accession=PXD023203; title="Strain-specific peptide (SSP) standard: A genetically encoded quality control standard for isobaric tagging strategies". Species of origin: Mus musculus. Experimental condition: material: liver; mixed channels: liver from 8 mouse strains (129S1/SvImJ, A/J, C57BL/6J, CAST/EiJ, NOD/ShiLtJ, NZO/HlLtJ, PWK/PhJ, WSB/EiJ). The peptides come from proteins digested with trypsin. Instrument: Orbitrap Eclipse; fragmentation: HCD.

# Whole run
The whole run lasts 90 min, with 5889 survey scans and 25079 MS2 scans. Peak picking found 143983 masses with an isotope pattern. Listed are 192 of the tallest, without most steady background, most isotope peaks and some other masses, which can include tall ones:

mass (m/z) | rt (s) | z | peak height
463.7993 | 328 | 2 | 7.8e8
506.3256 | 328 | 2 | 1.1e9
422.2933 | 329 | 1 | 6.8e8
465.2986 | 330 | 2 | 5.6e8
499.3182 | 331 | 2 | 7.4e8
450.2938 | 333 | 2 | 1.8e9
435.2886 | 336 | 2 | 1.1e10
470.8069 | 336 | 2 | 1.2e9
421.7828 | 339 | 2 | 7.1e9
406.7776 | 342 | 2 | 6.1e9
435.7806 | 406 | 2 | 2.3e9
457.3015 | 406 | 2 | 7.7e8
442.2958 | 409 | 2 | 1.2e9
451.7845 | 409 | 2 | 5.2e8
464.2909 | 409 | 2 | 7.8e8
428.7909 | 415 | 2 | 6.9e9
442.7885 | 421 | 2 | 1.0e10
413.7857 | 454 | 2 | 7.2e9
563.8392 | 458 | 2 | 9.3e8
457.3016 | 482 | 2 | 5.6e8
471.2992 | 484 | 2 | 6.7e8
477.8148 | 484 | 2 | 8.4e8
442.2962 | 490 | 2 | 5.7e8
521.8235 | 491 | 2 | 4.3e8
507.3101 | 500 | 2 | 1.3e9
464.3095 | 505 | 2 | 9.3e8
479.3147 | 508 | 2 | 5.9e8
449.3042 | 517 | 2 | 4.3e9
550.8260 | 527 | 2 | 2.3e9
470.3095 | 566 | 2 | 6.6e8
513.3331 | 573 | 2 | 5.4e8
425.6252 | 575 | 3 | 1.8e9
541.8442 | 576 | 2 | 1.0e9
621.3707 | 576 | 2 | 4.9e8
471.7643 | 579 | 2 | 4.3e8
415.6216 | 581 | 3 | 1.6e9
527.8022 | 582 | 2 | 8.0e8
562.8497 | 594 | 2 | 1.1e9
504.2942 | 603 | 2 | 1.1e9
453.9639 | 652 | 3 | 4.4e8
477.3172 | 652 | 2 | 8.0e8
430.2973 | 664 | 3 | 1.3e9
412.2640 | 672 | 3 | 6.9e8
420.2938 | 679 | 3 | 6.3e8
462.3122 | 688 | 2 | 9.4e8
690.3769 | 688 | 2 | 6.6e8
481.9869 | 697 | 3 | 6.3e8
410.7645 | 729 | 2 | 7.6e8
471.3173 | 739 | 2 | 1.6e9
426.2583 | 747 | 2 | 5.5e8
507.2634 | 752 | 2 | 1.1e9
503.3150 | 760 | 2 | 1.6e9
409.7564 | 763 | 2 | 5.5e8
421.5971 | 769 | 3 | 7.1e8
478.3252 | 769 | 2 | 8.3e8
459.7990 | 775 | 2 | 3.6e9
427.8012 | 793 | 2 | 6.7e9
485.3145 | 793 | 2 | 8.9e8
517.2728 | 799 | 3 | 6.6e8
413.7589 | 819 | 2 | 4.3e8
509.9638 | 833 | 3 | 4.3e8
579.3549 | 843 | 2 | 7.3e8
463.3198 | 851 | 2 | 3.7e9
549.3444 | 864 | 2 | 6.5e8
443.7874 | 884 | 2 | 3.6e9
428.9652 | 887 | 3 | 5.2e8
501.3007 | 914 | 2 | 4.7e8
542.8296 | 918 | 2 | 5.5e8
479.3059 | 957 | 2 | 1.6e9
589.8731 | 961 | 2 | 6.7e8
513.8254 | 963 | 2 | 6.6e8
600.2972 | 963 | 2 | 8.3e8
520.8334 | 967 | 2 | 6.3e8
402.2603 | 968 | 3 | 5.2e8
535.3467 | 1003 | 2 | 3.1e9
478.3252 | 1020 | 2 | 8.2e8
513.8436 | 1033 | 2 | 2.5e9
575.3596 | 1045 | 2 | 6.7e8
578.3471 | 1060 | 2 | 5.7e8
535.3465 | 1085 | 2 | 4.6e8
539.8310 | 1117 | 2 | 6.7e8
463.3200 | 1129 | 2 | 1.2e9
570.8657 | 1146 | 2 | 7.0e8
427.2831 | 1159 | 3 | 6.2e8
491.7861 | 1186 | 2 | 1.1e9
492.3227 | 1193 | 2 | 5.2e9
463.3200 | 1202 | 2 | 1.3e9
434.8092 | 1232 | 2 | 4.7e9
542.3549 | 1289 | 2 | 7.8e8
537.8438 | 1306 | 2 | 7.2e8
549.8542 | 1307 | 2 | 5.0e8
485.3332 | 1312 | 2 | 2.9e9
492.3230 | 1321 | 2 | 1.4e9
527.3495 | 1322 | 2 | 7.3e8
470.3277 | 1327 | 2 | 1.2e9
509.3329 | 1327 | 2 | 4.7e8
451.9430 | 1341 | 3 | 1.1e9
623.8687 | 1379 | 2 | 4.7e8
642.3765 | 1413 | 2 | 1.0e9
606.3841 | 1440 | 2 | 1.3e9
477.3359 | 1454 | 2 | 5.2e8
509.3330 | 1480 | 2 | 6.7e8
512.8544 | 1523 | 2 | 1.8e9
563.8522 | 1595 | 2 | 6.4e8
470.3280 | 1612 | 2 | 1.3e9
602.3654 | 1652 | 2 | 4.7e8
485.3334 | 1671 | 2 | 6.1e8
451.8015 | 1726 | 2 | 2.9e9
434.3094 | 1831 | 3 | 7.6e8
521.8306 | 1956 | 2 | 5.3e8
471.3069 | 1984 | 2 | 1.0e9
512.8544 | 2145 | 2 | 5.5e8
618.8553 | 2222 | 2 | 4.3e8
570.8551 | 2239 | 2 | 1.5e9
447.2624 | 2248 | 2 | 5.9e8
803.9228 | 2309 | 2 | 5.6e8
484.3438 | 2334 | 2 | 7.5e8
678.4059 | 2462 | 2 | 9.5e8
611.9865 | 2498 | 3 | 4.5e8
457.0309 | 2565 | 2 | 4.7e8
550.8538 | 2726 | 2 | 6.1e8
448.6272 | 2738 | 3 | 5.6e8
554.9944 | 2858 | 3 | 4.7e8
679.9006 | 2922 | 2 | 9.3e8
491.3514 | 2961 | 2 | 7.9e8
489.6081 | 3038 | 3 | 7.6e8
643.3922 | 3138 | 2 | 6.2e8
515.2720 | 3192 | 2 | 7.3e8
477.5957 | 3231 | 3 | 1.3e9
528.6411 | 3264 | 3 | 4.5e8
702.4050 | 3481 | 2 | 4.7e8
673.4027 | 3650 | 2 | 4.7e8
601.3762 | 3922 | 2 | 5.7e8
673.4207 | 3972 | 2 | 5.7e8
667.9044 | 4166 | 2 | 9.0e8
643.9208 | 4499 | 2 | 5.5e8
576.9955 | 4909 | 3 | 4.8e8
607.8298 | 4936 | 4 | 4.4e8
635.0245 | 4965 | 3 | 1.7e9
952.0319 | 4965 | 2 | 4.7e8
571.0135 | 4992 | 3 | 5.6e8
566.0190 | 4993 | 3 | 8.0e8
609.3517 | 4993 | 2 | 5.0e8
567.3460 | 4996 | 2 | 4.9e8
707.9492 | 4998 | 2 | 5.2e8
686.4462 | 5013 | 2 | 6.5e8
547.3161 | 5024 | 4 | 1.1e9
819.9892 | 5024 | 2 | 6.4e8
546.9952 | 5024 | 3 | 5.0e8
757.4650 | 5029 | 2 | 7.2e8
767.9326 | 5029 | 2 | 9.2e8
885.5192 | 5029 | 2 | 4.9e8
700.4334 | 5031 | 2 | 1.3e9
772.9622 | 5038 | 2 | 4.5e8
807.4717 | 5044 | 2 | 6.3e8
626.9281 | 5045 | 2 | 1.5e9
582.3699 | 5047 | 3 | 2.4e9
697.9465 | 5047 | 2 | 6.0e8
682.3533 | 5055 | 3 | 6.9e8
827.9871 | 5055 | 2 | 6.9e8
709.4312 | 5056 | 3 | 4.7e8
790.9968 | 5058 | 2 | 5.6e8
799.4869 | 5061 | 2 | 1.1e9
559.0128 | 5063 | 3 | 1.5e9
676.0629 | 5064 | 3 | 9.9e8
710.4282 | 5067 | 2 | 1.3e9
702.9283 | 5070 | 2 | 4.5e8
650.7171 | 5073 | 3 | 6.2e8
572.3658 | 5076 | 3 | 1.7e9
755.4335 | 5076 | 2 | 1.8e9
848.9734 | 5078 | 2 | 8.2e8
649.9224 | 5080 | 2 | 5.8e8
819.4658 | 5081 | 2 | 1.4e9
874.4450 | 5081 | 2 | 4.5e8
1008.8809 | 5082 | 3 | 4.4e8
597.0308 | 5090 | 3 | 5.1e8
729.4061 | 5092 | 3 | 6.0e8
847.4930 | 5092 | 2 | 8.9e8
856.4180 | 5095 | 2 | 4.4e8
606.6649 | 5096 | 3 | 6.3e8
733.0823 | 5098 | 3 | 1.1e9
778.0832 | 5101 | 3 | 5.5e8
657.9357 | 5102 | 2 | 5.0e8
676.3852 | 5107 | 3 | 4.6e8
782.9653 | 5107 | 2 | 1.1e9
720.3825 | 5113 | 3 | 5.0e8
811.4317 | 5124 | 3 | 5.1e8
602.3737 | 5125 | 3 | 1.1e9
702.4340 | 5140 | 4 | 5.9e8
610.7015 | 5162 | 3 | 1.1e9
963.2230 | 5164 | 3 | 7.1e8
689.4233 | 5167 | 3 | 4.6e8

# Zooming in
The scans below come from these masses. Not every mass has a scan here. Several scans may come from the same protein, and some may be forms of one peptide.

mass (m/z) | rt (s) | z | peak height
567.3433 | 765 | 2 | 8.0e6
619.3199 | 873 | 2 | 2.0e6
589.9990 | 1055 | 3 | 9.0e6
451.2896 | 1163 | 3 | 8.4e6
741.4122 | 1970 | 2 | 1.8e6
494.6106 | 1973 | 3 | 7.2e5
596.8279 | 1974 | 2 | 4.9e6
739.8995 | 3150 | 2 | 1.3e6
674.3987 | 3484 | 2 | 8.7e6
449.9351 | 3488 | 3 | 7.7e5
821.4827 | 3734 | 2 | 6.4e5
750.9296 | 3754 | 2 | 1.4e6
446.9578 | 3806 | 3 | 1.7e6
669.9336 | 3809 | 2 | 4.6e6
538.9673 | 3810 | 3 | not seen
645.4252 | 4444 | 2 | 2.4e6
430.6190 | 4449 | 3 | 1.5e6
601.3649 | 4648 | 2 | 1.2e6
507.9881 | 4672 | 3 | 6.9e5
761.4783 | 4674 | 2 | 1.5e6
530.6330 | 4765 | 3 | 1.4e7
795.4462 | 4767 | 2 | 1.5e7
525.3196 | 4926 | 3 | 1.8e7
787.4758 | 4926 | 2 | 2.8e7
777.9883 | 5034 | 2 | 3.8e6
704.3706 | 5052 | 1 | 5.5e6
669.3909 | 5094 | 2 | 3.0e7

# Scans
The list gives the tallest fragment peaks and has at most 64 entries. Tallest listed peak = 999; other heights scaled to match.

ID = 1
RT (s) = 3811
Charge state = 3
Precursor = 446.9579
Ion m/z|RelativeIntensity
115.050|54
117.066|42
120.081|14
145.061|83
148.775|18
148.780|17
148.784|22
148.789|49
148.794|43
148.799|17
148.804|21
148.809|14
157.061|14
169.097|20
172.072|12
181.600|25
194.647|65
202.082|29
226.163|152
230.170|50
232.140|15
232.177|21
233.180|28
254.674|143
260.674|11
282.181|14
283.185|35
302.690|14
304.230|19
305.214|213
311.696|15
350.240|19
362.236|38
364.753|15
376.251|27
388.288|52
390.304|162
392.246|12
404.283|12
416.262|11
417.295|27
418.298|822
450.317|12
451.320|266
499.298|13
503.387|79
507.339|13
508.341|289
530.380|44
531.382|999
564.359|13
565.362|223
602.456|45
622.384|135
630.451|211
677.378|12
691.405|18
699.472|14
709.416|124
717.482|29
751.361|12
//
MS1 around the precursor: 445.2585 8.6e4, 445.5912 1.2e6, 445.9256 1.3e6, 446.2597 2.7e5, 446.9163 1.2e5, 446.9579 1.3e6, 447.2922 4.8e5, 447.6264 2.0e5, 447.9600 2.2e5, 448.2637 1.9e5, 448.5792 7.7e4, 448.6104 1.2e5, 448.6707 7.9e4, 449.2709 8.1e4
Best match: [TMTpro]-LLVSGGGK[TMTpro] [99%]
Ions assigned:
531.382: b2
418.298: b1
508.341: y2
451.320: y1
565.362: y3
305.214: whole tag
630.451: b3
390.304: a1
226.163: y1 2+
254.674: y2 2+
622.384: y4
709.416: y5
145.061: int. SG
503.387: a2
115.050: int. GG
602.456: a3
117.066: int. SG-CO
283.185: y3 2+
717.482: b4
202.082: int. SGG
691.405: y5-H2O
311.696: y4 2+
699.472: b4-H2O
172.072: int. GGG

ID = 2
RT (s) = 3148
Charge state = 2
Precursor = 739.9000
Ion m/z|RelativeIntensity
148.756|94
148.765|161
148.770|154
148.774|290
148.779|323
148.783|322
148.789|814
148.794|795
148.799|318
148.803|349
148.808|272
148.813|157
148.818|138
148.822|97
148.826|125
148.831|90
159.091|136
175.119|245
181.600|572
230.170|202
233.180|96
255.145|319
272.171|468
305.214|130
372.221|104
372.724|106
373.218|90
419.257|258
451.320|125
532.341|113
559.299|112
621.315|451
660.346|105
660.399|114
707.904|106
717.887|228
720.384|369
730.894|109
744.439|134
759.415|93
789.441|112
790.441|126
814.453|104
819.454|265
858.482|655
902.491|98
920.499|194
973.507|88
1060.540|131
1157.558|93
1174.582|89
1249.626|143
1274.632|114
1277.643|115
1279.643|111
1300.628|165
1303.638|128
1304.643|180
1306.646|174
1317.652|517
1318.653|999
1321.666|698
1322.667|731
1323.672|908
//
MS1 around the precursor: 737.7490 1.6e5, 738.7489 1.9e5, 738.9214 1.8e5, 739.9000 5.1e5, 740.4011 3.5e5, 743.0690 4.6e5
Best match: [TMTpro]-NSDVVTWTPR [99%]
Ions assigned:
858.482: y7
272.171: y2
621.315: b3
720.384: b4
255.145: y2-NH3
819.454: b5
419.257: b1
175.119: y1
920.499: b6
159.091: imm. W
1060.540: y9
305.214: whole tag
559.299: y4
730.894: parent-H2O 2+
660.346: y5
902.491: b6-H2O
759.415: y6
373.218: y3
973.507: y8

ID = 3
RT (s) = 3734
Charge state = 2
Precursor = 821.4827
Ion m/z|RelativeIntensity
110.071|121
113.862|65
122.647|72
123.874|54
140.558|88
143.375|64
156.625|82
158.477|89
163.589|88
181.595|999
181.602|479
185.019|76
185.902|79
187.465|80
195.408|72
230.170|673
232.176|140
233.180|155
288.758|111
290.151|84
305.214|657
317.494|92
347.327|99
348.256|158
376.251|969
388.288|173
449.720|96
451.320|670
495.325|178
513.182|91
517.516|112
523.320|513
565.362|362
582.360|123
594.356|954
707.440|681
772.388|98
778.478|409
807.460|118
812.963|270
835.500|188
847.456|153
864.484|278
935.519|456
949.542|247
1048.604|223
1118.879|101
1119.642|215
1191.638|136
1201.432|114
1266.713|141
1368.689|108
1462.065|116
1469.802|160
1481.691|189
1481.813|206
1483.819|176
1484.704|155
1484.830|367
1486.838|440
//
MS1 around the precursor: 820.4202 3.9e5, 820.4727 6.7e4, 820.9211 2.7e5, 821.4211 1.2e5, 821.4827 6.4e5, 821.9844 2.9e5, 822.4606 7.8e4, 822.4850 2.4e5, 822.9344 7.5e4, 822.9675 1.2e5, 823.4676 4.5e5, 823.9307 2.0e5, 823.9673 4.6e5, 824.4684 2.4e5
Best match: [TMTpro]-AFALAGNQNK[TMTpro] [99%]
Ions assigned:
376.251: b1
594.356: b3
707.440: b4
451.320: y1
305.214: whole tag
523.320: b2
935.519: y6
778.478: b5
565.362: y2
864.484: y5
812.963: parent-NH3 2+
949.542: b7
1048.604: y7
1119.642: y8
835.500: b6
495.325: a2
348.256: a1
847.456: y5-NH3
1266.713: y9
1191.638: b9
807.460: y4

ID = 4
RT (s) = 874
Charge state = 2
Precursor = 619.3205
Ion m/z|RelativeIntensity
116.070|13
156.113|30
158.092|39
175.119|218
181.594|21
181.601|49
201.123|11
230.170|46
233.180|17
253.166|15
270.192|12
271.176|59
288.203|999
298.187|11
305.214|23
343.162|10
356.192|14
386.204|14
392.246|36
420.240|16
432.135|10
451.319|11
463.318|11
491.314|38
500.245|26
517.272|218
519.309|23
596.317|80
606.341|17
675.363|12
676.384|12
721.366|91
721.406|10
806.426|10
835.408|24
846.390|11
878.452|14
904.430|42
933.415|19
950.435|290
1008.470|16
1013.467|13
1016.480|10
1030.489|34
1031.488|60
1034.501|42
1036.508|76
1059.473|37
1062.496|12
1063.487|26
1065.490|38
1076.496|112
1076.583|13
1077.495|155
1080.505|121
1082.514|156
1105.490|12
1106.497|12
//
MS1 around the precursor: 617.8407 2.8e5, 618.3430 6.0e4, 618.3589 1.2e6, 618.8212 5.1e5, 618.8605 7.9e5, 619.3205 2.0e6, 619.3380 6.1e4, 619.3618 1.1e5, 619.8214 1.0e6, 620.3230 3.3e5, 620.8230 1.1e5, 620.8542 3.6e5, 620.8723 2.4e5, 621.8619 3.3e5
Best match: [TMTpro]-SVS[Formyl]DNDIR [80%]; or [TMTpro]-S[Formyl]VSDNDIR [10%]
The doubt is over which residue is modified.
Ions assigned, taking the likeliest candidate:
288.203: y2
950.435: b6
175.119: y1
517.272: y4
721.366: b4
271.176: y2-NH3
158.092: y1-NH3
491.314: b2
392.246: b1
500.245: y4-NH3
835.408: b5
305.214: whole tag
933.415: b6-NH3
606.341: b3
386.204: y3-NH3
270.192: y2-H2O
463.318: a2
846.390: y7
343.162: int. NDI

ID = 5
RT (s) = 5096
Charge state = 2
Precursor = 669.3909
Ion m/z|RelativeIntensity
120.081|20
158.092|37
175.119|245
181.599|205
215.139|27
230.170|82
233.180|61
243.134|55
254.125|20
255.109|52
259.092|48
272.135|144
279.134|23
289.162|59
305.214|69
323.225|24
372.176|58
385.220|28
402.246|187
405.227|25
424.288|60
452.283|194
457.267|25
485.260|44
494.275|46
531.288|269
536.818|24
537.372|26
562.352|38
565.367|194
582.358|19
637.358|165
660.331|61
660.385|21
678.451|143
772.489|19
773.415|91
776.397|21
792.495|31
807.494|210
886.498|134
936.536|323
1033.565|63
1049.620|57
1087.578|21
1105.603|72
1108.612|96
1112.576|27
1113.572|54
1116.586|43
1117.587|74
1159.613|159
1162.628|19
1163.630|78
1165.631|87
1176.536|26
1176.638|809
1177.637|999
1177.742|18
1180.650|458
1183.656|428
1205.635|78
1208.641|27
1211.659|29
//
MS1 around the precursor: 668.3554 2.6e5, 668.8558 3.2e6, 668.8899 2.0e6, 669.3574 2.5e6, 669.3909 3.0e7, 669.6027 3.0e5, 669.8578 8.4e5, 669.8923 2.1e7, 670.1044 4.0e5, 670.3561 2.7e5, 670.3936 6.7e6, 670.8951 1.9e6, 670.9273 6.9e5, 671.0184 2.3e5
Best match: [TMTpro]-FILEEINR [99%]
Ions assigned:
936.536: b5
531.288: y4
175.119: y1
807.494: b4
452.283: b1
565.367: b2
402.246: y3
272.135: y2-NH3
678.451: b3
886.498: y7
773.415: y6
305.214: whole tag
660.331: y5
424.288: a1
289.162: y2
372.176: int. LEE
1049.620: b6
485.260: int. ILEE
158.092: y1-NH3
385.220: y3-NH3
537.372: a2
660.385: parent-H2O 2+
120.081: imm. F

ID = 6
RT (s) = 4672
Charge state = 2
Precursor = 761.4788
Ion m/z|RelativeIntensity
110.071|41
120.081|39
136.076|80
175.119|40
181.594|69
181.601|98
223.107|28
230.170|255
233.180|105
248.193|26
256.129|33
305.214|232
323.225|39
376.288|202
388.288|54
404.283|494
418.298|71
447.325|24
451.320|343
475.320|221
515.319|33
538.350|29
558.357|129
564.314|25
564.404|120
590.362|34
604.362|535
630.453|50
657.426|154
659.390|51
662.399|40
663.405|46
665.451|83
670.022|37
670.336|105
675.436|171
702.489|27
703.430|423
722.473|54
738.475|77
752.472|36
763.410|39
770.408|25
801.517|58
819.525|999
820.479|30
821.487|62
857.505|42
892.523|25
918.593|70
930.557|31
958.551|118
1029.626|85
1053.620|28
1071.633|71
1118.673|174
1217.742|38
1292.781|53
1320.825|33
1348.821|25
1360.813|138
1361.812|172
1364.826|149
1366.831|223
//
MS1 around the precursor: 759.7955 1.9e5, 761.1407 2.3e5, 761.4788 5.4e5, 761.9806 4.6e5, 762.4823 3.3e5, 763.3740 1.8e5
Best match: [TMTpro]-VAT[Formyl]VPGTLK[TMTpro] [90%]
Ions assigned:
819.525: y5
604.362: b3
404.283: b1
703.430: b4
451.320: y1
305.214: whole tag
475.320: b2
376.288: a1
1118.673: y8
675.436: a4
564.404: y2
958.551: b7
1029.626: y7-H2O
665.451: y3
1071.633: b8
918.593: y6
801.517: y5-H2O
722.473: y4
857.505: b6
752.472: parent-H2O 2+
515.319: y7-H2O 2+
256.129: int. PGT
930.557: a7
1053.620: b8-H2O
447.325: a2

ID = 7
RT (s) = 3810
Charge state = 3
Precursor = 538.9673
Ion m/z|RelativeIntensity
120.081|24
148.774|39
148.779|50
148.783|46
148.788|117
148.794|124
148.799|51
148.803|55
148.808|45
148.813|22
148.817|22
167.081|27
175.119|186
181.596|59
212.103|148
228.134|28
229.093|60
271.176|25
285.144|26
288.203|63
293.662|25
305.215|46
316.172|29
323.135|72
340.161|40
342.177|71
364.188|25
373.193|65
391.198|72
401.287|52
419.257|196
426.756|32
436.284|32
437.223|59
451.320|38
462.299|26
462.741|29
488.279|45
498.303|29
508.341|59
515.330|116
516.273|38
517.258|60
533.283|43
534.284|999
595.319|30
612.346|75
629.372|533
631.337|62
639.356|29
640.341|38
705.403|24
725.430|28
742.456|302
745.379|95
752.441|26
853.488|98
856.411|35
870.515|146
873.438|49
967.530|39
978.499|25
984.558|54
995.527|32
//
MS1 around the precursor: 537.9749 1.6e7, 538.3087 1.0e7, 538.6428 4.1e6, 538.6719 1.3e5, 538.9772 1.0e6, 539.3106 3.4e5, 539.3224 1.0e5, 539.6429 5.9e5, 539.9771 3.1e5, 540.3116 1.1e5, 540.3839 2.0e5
Best match: [TMTpro]-NDPNQLNNLIR [99%]
Ions assigned:
534.284: b2
629.372: y5
742.456: y6
419.257: b1
175.119: y1
212.103: int. PN
870.515: y7
515.330: y4
853.488: y7-NH3
745.379: b4
612.346: y5-NH3
342.177: int. LNN
288.203: y2
631.337: b3
517.258: b2-NH3
229.093: int. NN
984.558: y8
401.287: y3
873.438: b5
305.215: whole tag
340.161: int. PNQ
967.530: y8-NH3
516.273: b2-H2O
856.411: b5-NH3
498.303: y4-NH3
228.134: int. LN
725.430: y6-NH3
271.176: y2-NH3

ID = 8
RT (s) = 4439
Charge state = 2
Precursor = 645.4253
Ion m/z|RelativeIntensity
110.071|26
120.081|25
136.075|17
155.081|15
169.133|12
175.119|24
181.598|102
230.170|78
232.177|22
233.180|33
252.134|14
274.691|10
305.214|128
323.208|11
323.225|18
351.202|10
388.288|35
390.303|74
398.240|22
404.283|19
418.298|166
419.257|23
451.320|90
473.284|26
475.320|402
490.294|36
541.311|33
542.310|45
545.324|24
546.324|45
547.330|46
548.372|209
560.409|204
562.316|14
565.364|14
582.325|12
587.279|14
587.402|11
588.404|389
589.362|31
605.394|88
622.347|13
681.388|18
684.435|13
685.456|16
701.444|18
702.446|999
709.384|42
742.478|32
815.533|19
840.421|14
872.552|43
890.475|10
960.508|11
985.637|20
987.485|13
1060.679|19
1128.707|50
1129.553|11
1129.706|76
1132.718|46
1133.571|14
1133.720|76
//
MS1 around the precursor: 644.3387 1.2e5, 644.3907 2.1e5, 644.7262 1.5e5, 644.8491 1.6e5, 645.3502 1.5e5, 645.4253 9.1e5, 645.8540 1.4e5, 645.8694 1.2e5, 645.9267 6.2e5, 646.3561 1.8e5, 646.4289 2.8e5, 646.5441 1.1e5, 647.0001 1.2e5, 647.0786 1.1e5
Best match: [TMTpro]-LGIPGPK[TMTpro] [99%]
Ions assigned:
702.446: y4
475.320: b2
588.404: b3
548.372: y2
560.409: a3
418.298: b1
305.214: whole tag
451.320: y1
605.394: y3
390.303: a1
872.552: y6
742.478: b5
815.533: y5
685.456: b4
155.081: int. PG
252.134: int. PGP
684.435: y4-H2O

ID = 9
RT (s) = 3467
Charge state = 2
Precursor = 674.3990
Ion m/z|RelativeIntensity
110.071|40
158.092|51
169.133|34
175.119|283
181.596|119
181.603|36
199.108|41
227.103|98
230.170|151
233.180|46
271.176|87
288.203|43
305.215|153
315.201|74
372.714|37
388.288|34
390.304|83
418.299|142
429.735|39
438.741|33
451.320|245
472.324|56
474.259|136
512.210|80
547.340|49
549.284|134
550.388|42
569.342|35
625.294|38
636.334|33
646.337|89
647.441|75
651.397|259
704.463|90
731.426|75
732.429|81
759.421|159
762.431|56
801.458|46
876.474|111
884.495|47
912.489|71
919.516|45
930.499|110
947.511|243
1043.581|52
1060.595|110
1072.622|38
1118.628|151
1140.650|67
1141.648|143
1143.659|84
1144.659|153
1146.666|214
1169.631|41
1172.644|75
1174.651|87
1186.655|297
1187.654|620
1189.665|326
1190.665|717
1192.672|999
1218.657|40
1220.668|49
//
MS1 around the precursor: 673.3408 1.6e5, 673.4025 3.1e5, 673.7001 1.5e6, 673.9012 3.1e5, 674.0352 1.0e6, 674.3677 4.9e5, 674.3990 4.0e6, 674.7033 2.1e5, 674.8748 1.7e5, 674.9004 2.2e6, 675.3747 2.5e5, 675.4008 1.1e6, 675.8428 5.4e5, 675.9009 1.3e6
Best match: [TMTpro]-IT[Formyl]QSNAILR [90%]
Ions assigned:
175.119: y1
947.511: b6
305.215: whole tag
418.299: b1
876.474: b5
930.499: y8
1060.595: b7
271.176: y2-NH3
390.304: a1
912.489: y8-H2O
472.324: y4
762.431: b4
158.092: y1-NH3
547.340: b2
801.458: y7
919.516: a6
288.203: y2
569.342: y5-NH3

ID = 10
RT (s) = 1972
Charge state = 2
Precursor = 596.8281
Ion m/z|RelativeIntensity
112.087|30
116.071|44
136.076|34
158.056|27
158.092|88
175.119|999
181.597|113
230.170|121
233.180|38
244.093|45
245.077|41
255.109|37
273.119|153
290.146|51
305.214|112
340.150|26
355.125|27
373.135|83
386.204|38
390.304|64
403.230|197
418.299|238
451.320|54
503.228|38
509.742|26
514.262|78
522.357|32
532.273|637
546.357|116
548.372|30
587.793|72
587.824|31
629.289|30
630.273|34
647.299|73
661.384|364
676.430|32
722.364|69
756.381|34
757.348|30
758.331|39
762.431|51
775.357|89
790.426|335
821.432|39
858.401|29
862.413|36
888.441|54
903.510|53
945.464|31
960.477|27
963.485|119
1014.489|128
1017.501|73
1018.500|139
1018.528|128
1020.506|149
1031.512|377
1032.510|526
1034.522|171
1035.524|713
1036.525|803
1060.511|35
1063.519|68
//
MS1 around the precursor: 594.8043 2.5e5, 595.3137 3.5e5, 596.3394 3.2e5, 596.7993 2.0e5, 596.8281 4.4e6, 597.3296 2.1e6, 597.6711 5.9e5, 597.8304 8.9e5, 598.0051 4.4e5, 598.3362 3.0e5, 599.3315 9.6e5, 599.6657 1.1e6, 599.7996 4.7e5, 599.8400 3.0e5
Best match: [TMTpro]-LQDEIDR [99%]
Ions assigned:
175.119: y1
532.273: y4
661.384: b3
790.426: b4
418.299: b1
403.230: y3
273.119: y2-NH3
1018.528: b6
546.357: b2
305.214: whole tag
775.357: y6
158.092: y1-NH3
373.135: int. QDE
514.262: y4-H2O
647.299: y5
390.304: a1
903.510: b5
762.431: a4
290.146: y2
244.093: int. QD
245.077: int. DE
758.331: y6-NH3
386.204: y3-NH3
630.273: y5-NH3
587.824: parent-H2O 2+
629.289: y5-H2O
112.087: imm. R-NH3
757.348: y6-H2O
355.125: int. QDE-H2O

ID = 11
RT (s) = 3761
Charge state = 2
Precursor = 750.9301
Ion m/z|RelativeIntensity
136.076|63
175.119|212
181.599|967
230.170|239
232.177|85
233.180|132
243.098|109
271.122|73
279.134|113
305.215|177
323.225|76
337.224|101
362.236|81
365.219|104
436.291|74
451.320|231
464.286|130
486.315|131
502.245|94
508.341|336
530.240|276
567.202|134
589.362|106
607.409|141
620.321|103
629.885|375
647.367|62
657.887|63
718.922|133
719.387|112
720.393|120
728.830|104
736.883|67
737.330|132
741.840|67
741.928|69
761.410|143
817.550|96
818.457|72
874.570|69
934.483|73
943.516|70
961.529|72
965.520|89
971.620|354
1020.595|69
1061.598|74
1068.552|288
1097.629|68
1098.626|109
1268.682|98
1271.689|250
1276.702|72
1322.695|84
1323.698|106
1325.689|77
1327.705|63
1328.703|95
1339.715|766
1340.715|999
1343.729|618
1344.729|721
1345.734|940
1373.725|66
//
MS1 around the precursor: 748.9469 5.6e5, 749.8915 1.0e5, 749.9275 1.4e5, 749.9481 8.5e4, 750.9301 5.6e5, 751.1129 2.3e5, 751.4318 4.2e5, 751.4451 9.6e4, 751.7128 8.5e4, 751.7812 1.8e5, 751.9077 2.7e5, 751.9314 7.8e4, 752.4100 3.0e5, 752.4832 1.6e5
Best match: [Acetyl]-AEMRPGPLVGK[TMTpro] [99%]
Ions assigned:
629.885: y9 2+
971.620: y7
508.341: y2
530.240: b4
451.320: y1
305.215: whole tag
607.409: y3
486.315: y7 2+
243.098: b2
817.550: y5
502.245: a4
741.928: parent-H2O 2+
874.570: y6

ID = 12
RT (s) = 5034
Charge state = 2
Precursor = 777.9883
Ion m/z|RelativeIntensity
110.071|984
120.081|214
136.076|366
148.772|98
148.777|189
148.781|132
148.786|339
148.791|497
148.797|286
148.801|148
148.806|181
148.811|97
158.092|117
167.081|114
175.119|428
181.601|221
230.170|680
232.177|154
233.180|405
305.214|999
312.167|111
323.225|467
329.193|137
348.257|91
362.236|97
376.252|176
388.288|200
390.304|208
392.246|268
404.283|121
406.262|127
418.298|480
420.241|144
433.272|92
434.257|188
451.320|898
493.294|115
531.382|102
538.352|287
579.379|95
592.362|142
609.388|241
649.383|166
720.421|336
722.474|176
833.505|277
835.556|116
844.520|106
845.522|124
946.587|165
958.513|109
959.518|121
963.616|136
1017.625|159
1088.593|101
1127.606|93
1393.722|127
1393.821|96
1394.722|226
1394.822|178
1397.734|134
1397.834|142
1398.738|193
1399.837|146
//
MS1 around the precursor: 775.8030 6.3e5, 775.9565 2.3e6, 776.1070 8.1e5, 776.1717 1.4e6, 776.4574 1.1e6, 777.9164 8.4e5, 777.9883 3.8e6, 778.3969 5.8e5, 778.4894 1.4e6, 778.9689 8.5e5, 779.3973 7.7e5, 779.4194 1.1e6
Best match: [TMTpro]-STVGALLASK[TMTpro] [99%]
Ions assigned:
305.214: whole tag
451.320: y1
720.421: b5
538.352: y2
833.505: b6
392.246: b1
609.388: y3
722.474: y4
649.383: b4
946.587: b7
1017.625: b8
592.362: b3
963.616: y7
835.556: y5
493.294: b2

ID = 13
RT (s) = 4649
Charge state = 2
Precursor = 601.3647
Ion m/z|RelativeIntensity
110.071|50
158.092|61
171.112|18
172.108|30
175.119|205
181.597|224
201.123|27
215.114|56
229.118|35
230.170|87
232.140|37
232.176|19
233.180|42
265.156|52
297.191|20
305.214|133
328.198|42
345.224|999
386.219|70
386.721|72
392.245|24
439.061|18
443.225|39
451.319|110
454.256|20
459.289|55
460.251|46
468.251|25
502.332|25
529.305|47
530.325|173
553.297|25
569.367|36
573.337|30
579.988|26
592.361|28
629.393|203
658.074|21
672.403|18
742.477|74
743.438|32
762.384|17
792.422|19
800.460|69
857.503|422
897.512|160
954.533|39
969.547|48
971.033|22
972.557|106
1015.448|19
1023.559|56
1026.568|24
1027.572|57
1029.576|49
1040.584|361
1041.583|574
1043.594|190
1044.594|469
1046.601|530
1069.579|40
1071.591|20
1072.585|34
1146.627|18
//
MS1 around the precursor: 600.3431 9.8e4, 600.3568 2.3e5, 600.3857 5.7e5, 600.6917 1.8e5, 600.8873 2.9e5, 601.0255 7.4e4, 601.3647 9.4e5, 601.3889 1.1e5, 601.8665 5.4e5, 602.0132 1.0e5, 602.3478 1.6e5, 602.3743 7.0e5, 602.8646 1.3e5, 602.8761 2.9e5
Best match: [TMTpro]-PGAVLDLGR [99%]
Ions assigned:
345.224: y3
857.503: b6
175.119: y1
629.393: b4
530.325: b3
305.214: whole tag
742.477: b5
800.460: y8
158.092: y1-NH3
215.114: y2-NH3
459.289: b2
460.251: y4
328.198: y3-NH3
443.225: y4-NH3
232.140: y2
743.438: y7
573.337: y5
592.361: parent-H2O 2+
502.332: a3
672.403: y6

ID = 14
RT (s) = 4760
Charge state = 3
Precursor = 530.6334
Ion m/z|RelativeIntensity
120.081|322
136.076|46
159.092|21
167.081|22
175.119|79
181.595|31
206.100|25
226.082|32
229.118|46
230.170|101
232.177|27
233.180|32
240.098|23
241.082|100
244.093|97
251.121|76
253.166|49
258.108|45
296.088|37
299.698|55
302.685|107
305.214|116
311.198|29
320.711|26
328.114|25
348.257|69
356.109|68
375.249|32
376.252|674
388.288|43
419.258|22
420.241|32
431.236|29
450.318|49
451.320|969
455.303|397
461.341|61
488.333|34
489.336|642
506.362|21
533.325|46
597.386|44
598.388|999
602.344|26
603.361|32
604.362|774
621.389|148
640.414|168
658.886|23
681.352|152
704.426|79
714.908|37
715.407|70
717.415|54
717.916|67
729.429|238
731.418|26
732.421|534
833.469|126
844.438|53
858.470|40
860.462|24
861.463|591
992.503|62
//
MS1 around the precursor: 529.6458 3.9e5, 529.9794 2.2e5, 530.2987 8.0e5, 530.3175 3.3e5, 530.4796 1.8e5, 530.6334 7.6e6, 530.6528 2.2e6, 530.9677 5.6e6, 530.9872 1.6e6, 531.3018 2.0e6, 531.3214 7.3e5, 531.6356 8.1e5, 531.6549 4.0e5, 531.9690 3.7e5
Best match: [TMTpro]-AIDQEMFK[TMTpro] [99%]
Ions assigned:
598.388: y2
451.320: y1
604.362: b3
376.252: b1
489.336: b2
861.463: b5
732.421: b4
120.081: imm. F
729.429: y3
833.469: a5
305.214: whole tag
244.093: int. DQ
704.426: a4
348.257: a1
992.503: b6
461.341: a2
299.698: y2 2+
844.438: b5-NH3
229.118: int. ID
258.108: int. QE
858.470: y4
240.098: int. QE-H2O

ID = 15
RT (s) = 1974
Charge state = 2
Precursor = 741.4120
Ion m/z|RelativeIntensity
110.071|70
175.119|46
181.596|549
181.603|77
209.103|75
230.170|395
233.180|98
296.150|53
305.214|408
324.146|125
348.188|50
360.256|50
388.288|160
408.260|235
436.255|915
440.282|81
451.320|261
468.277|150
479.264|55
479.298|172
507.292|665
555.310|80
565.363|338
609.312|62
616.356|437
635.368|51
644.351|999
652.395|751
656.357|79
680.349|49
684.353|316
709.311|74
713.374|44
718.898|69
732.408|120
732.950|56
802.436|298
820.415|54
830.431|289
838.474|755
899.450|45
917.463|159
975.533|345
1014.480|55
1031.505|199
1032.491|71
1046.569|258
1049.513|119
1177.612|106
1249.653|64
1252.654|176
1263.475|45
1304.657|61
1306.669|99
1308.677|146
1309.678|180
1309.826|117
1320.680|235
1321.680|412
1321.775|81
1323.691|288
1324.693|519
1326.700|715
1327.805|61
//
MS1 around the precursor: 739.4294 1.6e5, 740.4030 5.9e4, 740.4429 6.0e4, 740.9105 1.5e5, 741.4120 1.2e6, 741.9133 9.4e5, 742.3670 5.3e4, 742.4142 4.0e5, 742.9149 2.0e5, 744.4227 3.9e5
Best match: [TMTpro]-MAHWSNK[TMTpro] [99%]
Ions assigned:
644.351: b3
436.255: b1
838.474: y4
652.395: y3
507.292: b2
616.356: a3
305.214: whole tag
975.533: y5
565.363: y2
802.436: a4
830.431: b4
451.320: y1
1046.569: y6
408.260: a1
1031.505: b6
479.298: a2
917.463: b5
324.146: int. HW
732.408: parent-H2O 2+
209.103: int. AH
1032.491: b6 M+1
110.071: imm. H
479.264: y5-H2O 2+
1014.480: b6-NH3
296.150: int. HW-CO
635.368: y3-NH3
899.450: b5-H2O

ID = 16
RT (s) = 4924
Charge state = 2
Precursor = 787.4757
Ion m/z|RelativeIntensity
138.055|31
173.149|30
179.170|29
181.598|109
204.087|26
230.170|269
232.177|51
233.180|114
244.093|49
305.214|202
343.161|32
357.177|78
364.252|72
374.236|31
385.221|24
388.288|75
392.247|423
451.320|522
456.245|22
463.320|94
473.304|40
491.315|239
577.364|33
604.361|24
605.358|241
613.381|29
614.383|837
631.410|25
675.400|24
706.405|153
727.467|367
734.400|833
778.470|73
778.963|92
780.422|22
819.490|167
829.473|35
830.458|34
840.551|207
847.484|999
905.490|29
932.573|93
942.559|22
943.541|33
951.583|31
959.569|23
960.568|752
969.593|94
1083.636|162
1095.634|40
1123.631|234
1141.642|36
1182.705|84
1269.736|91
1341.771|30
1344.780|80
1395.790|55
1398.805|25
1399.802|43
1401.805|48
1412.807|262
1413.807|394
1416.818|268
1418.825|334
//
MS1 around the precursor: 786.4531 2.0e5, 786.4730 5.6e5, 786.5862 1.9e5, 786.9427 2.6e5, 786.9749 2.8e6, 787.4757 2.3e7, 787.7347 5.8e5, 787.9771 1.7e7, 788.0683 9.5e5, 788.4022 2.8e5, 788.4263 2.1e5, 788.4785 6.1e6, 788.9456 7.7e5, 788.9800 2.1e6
Best match: [TMTpro]-SVNELIYK[TMTpro] [99%]
Ions assigned:
847.484: b5
614.383: y2
734.400: b4
960.568: b6
451.320: y1
392.247: b1
727.467: y3
605.358: b3
491.315: b2
1123.631: b7
840.551: y4
305.214: whole tag
819.490: a5
1083.636: y6
706.405: a4
463.320: a2
969.593: y5
932.573: a6
778.963: parent-NH3 2+
1182.705: y7
357.177: int. NEL
778.470: parent-H2O 2+
364.252: a1
244.093: int. NE
1095.634: a7
473.304: b2-H2O
829.473: b5-H2O
830.458: b5-NH3
577.364: a3
943.541: b6-NH3
343.161: int. VNE
951.583: y5-H2O
456.245: int. VNEL
942.559: b6-H2O

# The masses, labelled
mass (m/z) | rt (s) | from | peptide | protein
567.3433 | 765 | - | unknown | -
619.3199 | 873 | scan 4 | [TMTpro]-SVS[Formyl]DNDIR (site uncertain) | Vcp
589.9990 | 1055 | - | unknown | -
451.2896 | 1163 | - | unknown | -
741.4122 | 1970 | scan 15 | [TMTpro]-MAHWSNK[TMTpro] | Gstm1
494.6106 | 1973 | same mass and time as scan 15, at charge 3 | [TMTpro]-MAHWSNK[TMTpro] | Gstm1
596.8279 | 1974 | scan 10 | [TMTpro]-LQDEIDR | Cyp3a25
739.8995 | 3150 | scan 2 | [TMTpro]-NSDVVTWTPR | Cmah
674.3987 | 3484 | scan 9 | [TMTpro]-IT[Formyl]QSNAILR | Gstm1 (or a close relative)
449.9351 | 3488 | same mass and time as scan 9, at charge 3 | [TMTpro]-IT[Formyl]QSNAILR | Gstm1 (or a close relative)
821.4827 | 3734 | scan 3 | [TMTpro]-AFALAGNQNK[TMTpro] | Mug1
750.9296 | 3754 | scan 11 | [Acetyl]-AEMRPGPLVGK[TMTpro] | Ttpa
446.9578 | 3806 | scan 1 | [TMTpro]-LLVSGGGK[TMTpro] | Gpt2
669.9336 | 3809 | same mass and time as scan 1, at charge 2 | [TMTpro]-LLVSGGGK[TMTpro] | Gpt2
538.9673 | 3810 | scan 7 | [TMTpro]-NDPNQLNNLIR | Cmah
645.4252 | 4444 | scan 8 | [TMTpro]-LGIPGPK[TMTpro] | Cyp3a25 (or a close relative)
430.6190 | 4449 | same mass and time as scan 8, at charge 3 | [TMTpro]-LGIPGPK[TMTpro] | Cyp3a25 (or a close relative)
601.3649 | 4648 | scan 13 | [TMTpro]-PGAVLDLGR | Cmah
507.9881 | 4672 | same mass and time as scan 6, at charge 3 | [TMTpro]-VAT[Formyl]VPGTLK[TMTpro] | Rpl7
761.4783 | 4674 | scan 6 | [TMTpro]-VAT[Formyl]VPGTLK[TMTpro] | Rpl7
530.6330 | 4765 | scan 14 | [TMTpro]-AIDQEMFK[TMTpro] | Gm4952
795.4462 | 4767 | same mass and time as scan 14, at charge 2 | [TMTpro]-AIDQEMFK[TMTpro] | Gm4952
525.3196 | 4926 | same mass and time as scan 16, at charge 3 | [TMTpro]-SVNELIYK[TMTpro] | Rpl7
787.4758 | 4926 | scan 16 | [TMTpro]-SVNELIYK[TMTpro] | Rpl7
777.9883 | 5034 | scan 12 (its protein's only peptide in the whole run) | [TMTpro]-STVGALLASK[TMTpro] | Idnk (rests on one peptide)
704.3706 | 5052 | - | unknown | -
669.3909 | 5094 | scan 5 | [TMTpro]-FILEEINR | Cyp2c70

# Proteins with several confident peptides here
- Scans 2, 7 and 13: 3 peptides of Cytidine monophosphate-N-acetylneuraminic acid hydroxylase (Cmah, Q61419). These scans cover residues 379-389 and 391-409 of its 577 residues.
- Scans 6 and 16: 2 peptides of Large ribosomal subunit protein uL30 (Rpl7, P14148). These scans cover residues 11-19 and 171-178 of its 270 residues.
- Scans 8 and 10: 2 peptides of Cytochrome P450 3A25 (Cyp3a25, O09158). These scans cover residues 36-42 and 331-337 of its 503 residues. 1 of the peptides could also come from a close relative.
- Scans 9 and 15: 2 peptides of Glutathione S-transferase Mu 1 (Gstm1, P10649). These scans cover residues 70-78 and 212-218 of its 218 residues. 1 of the peptides could also come from a close relative.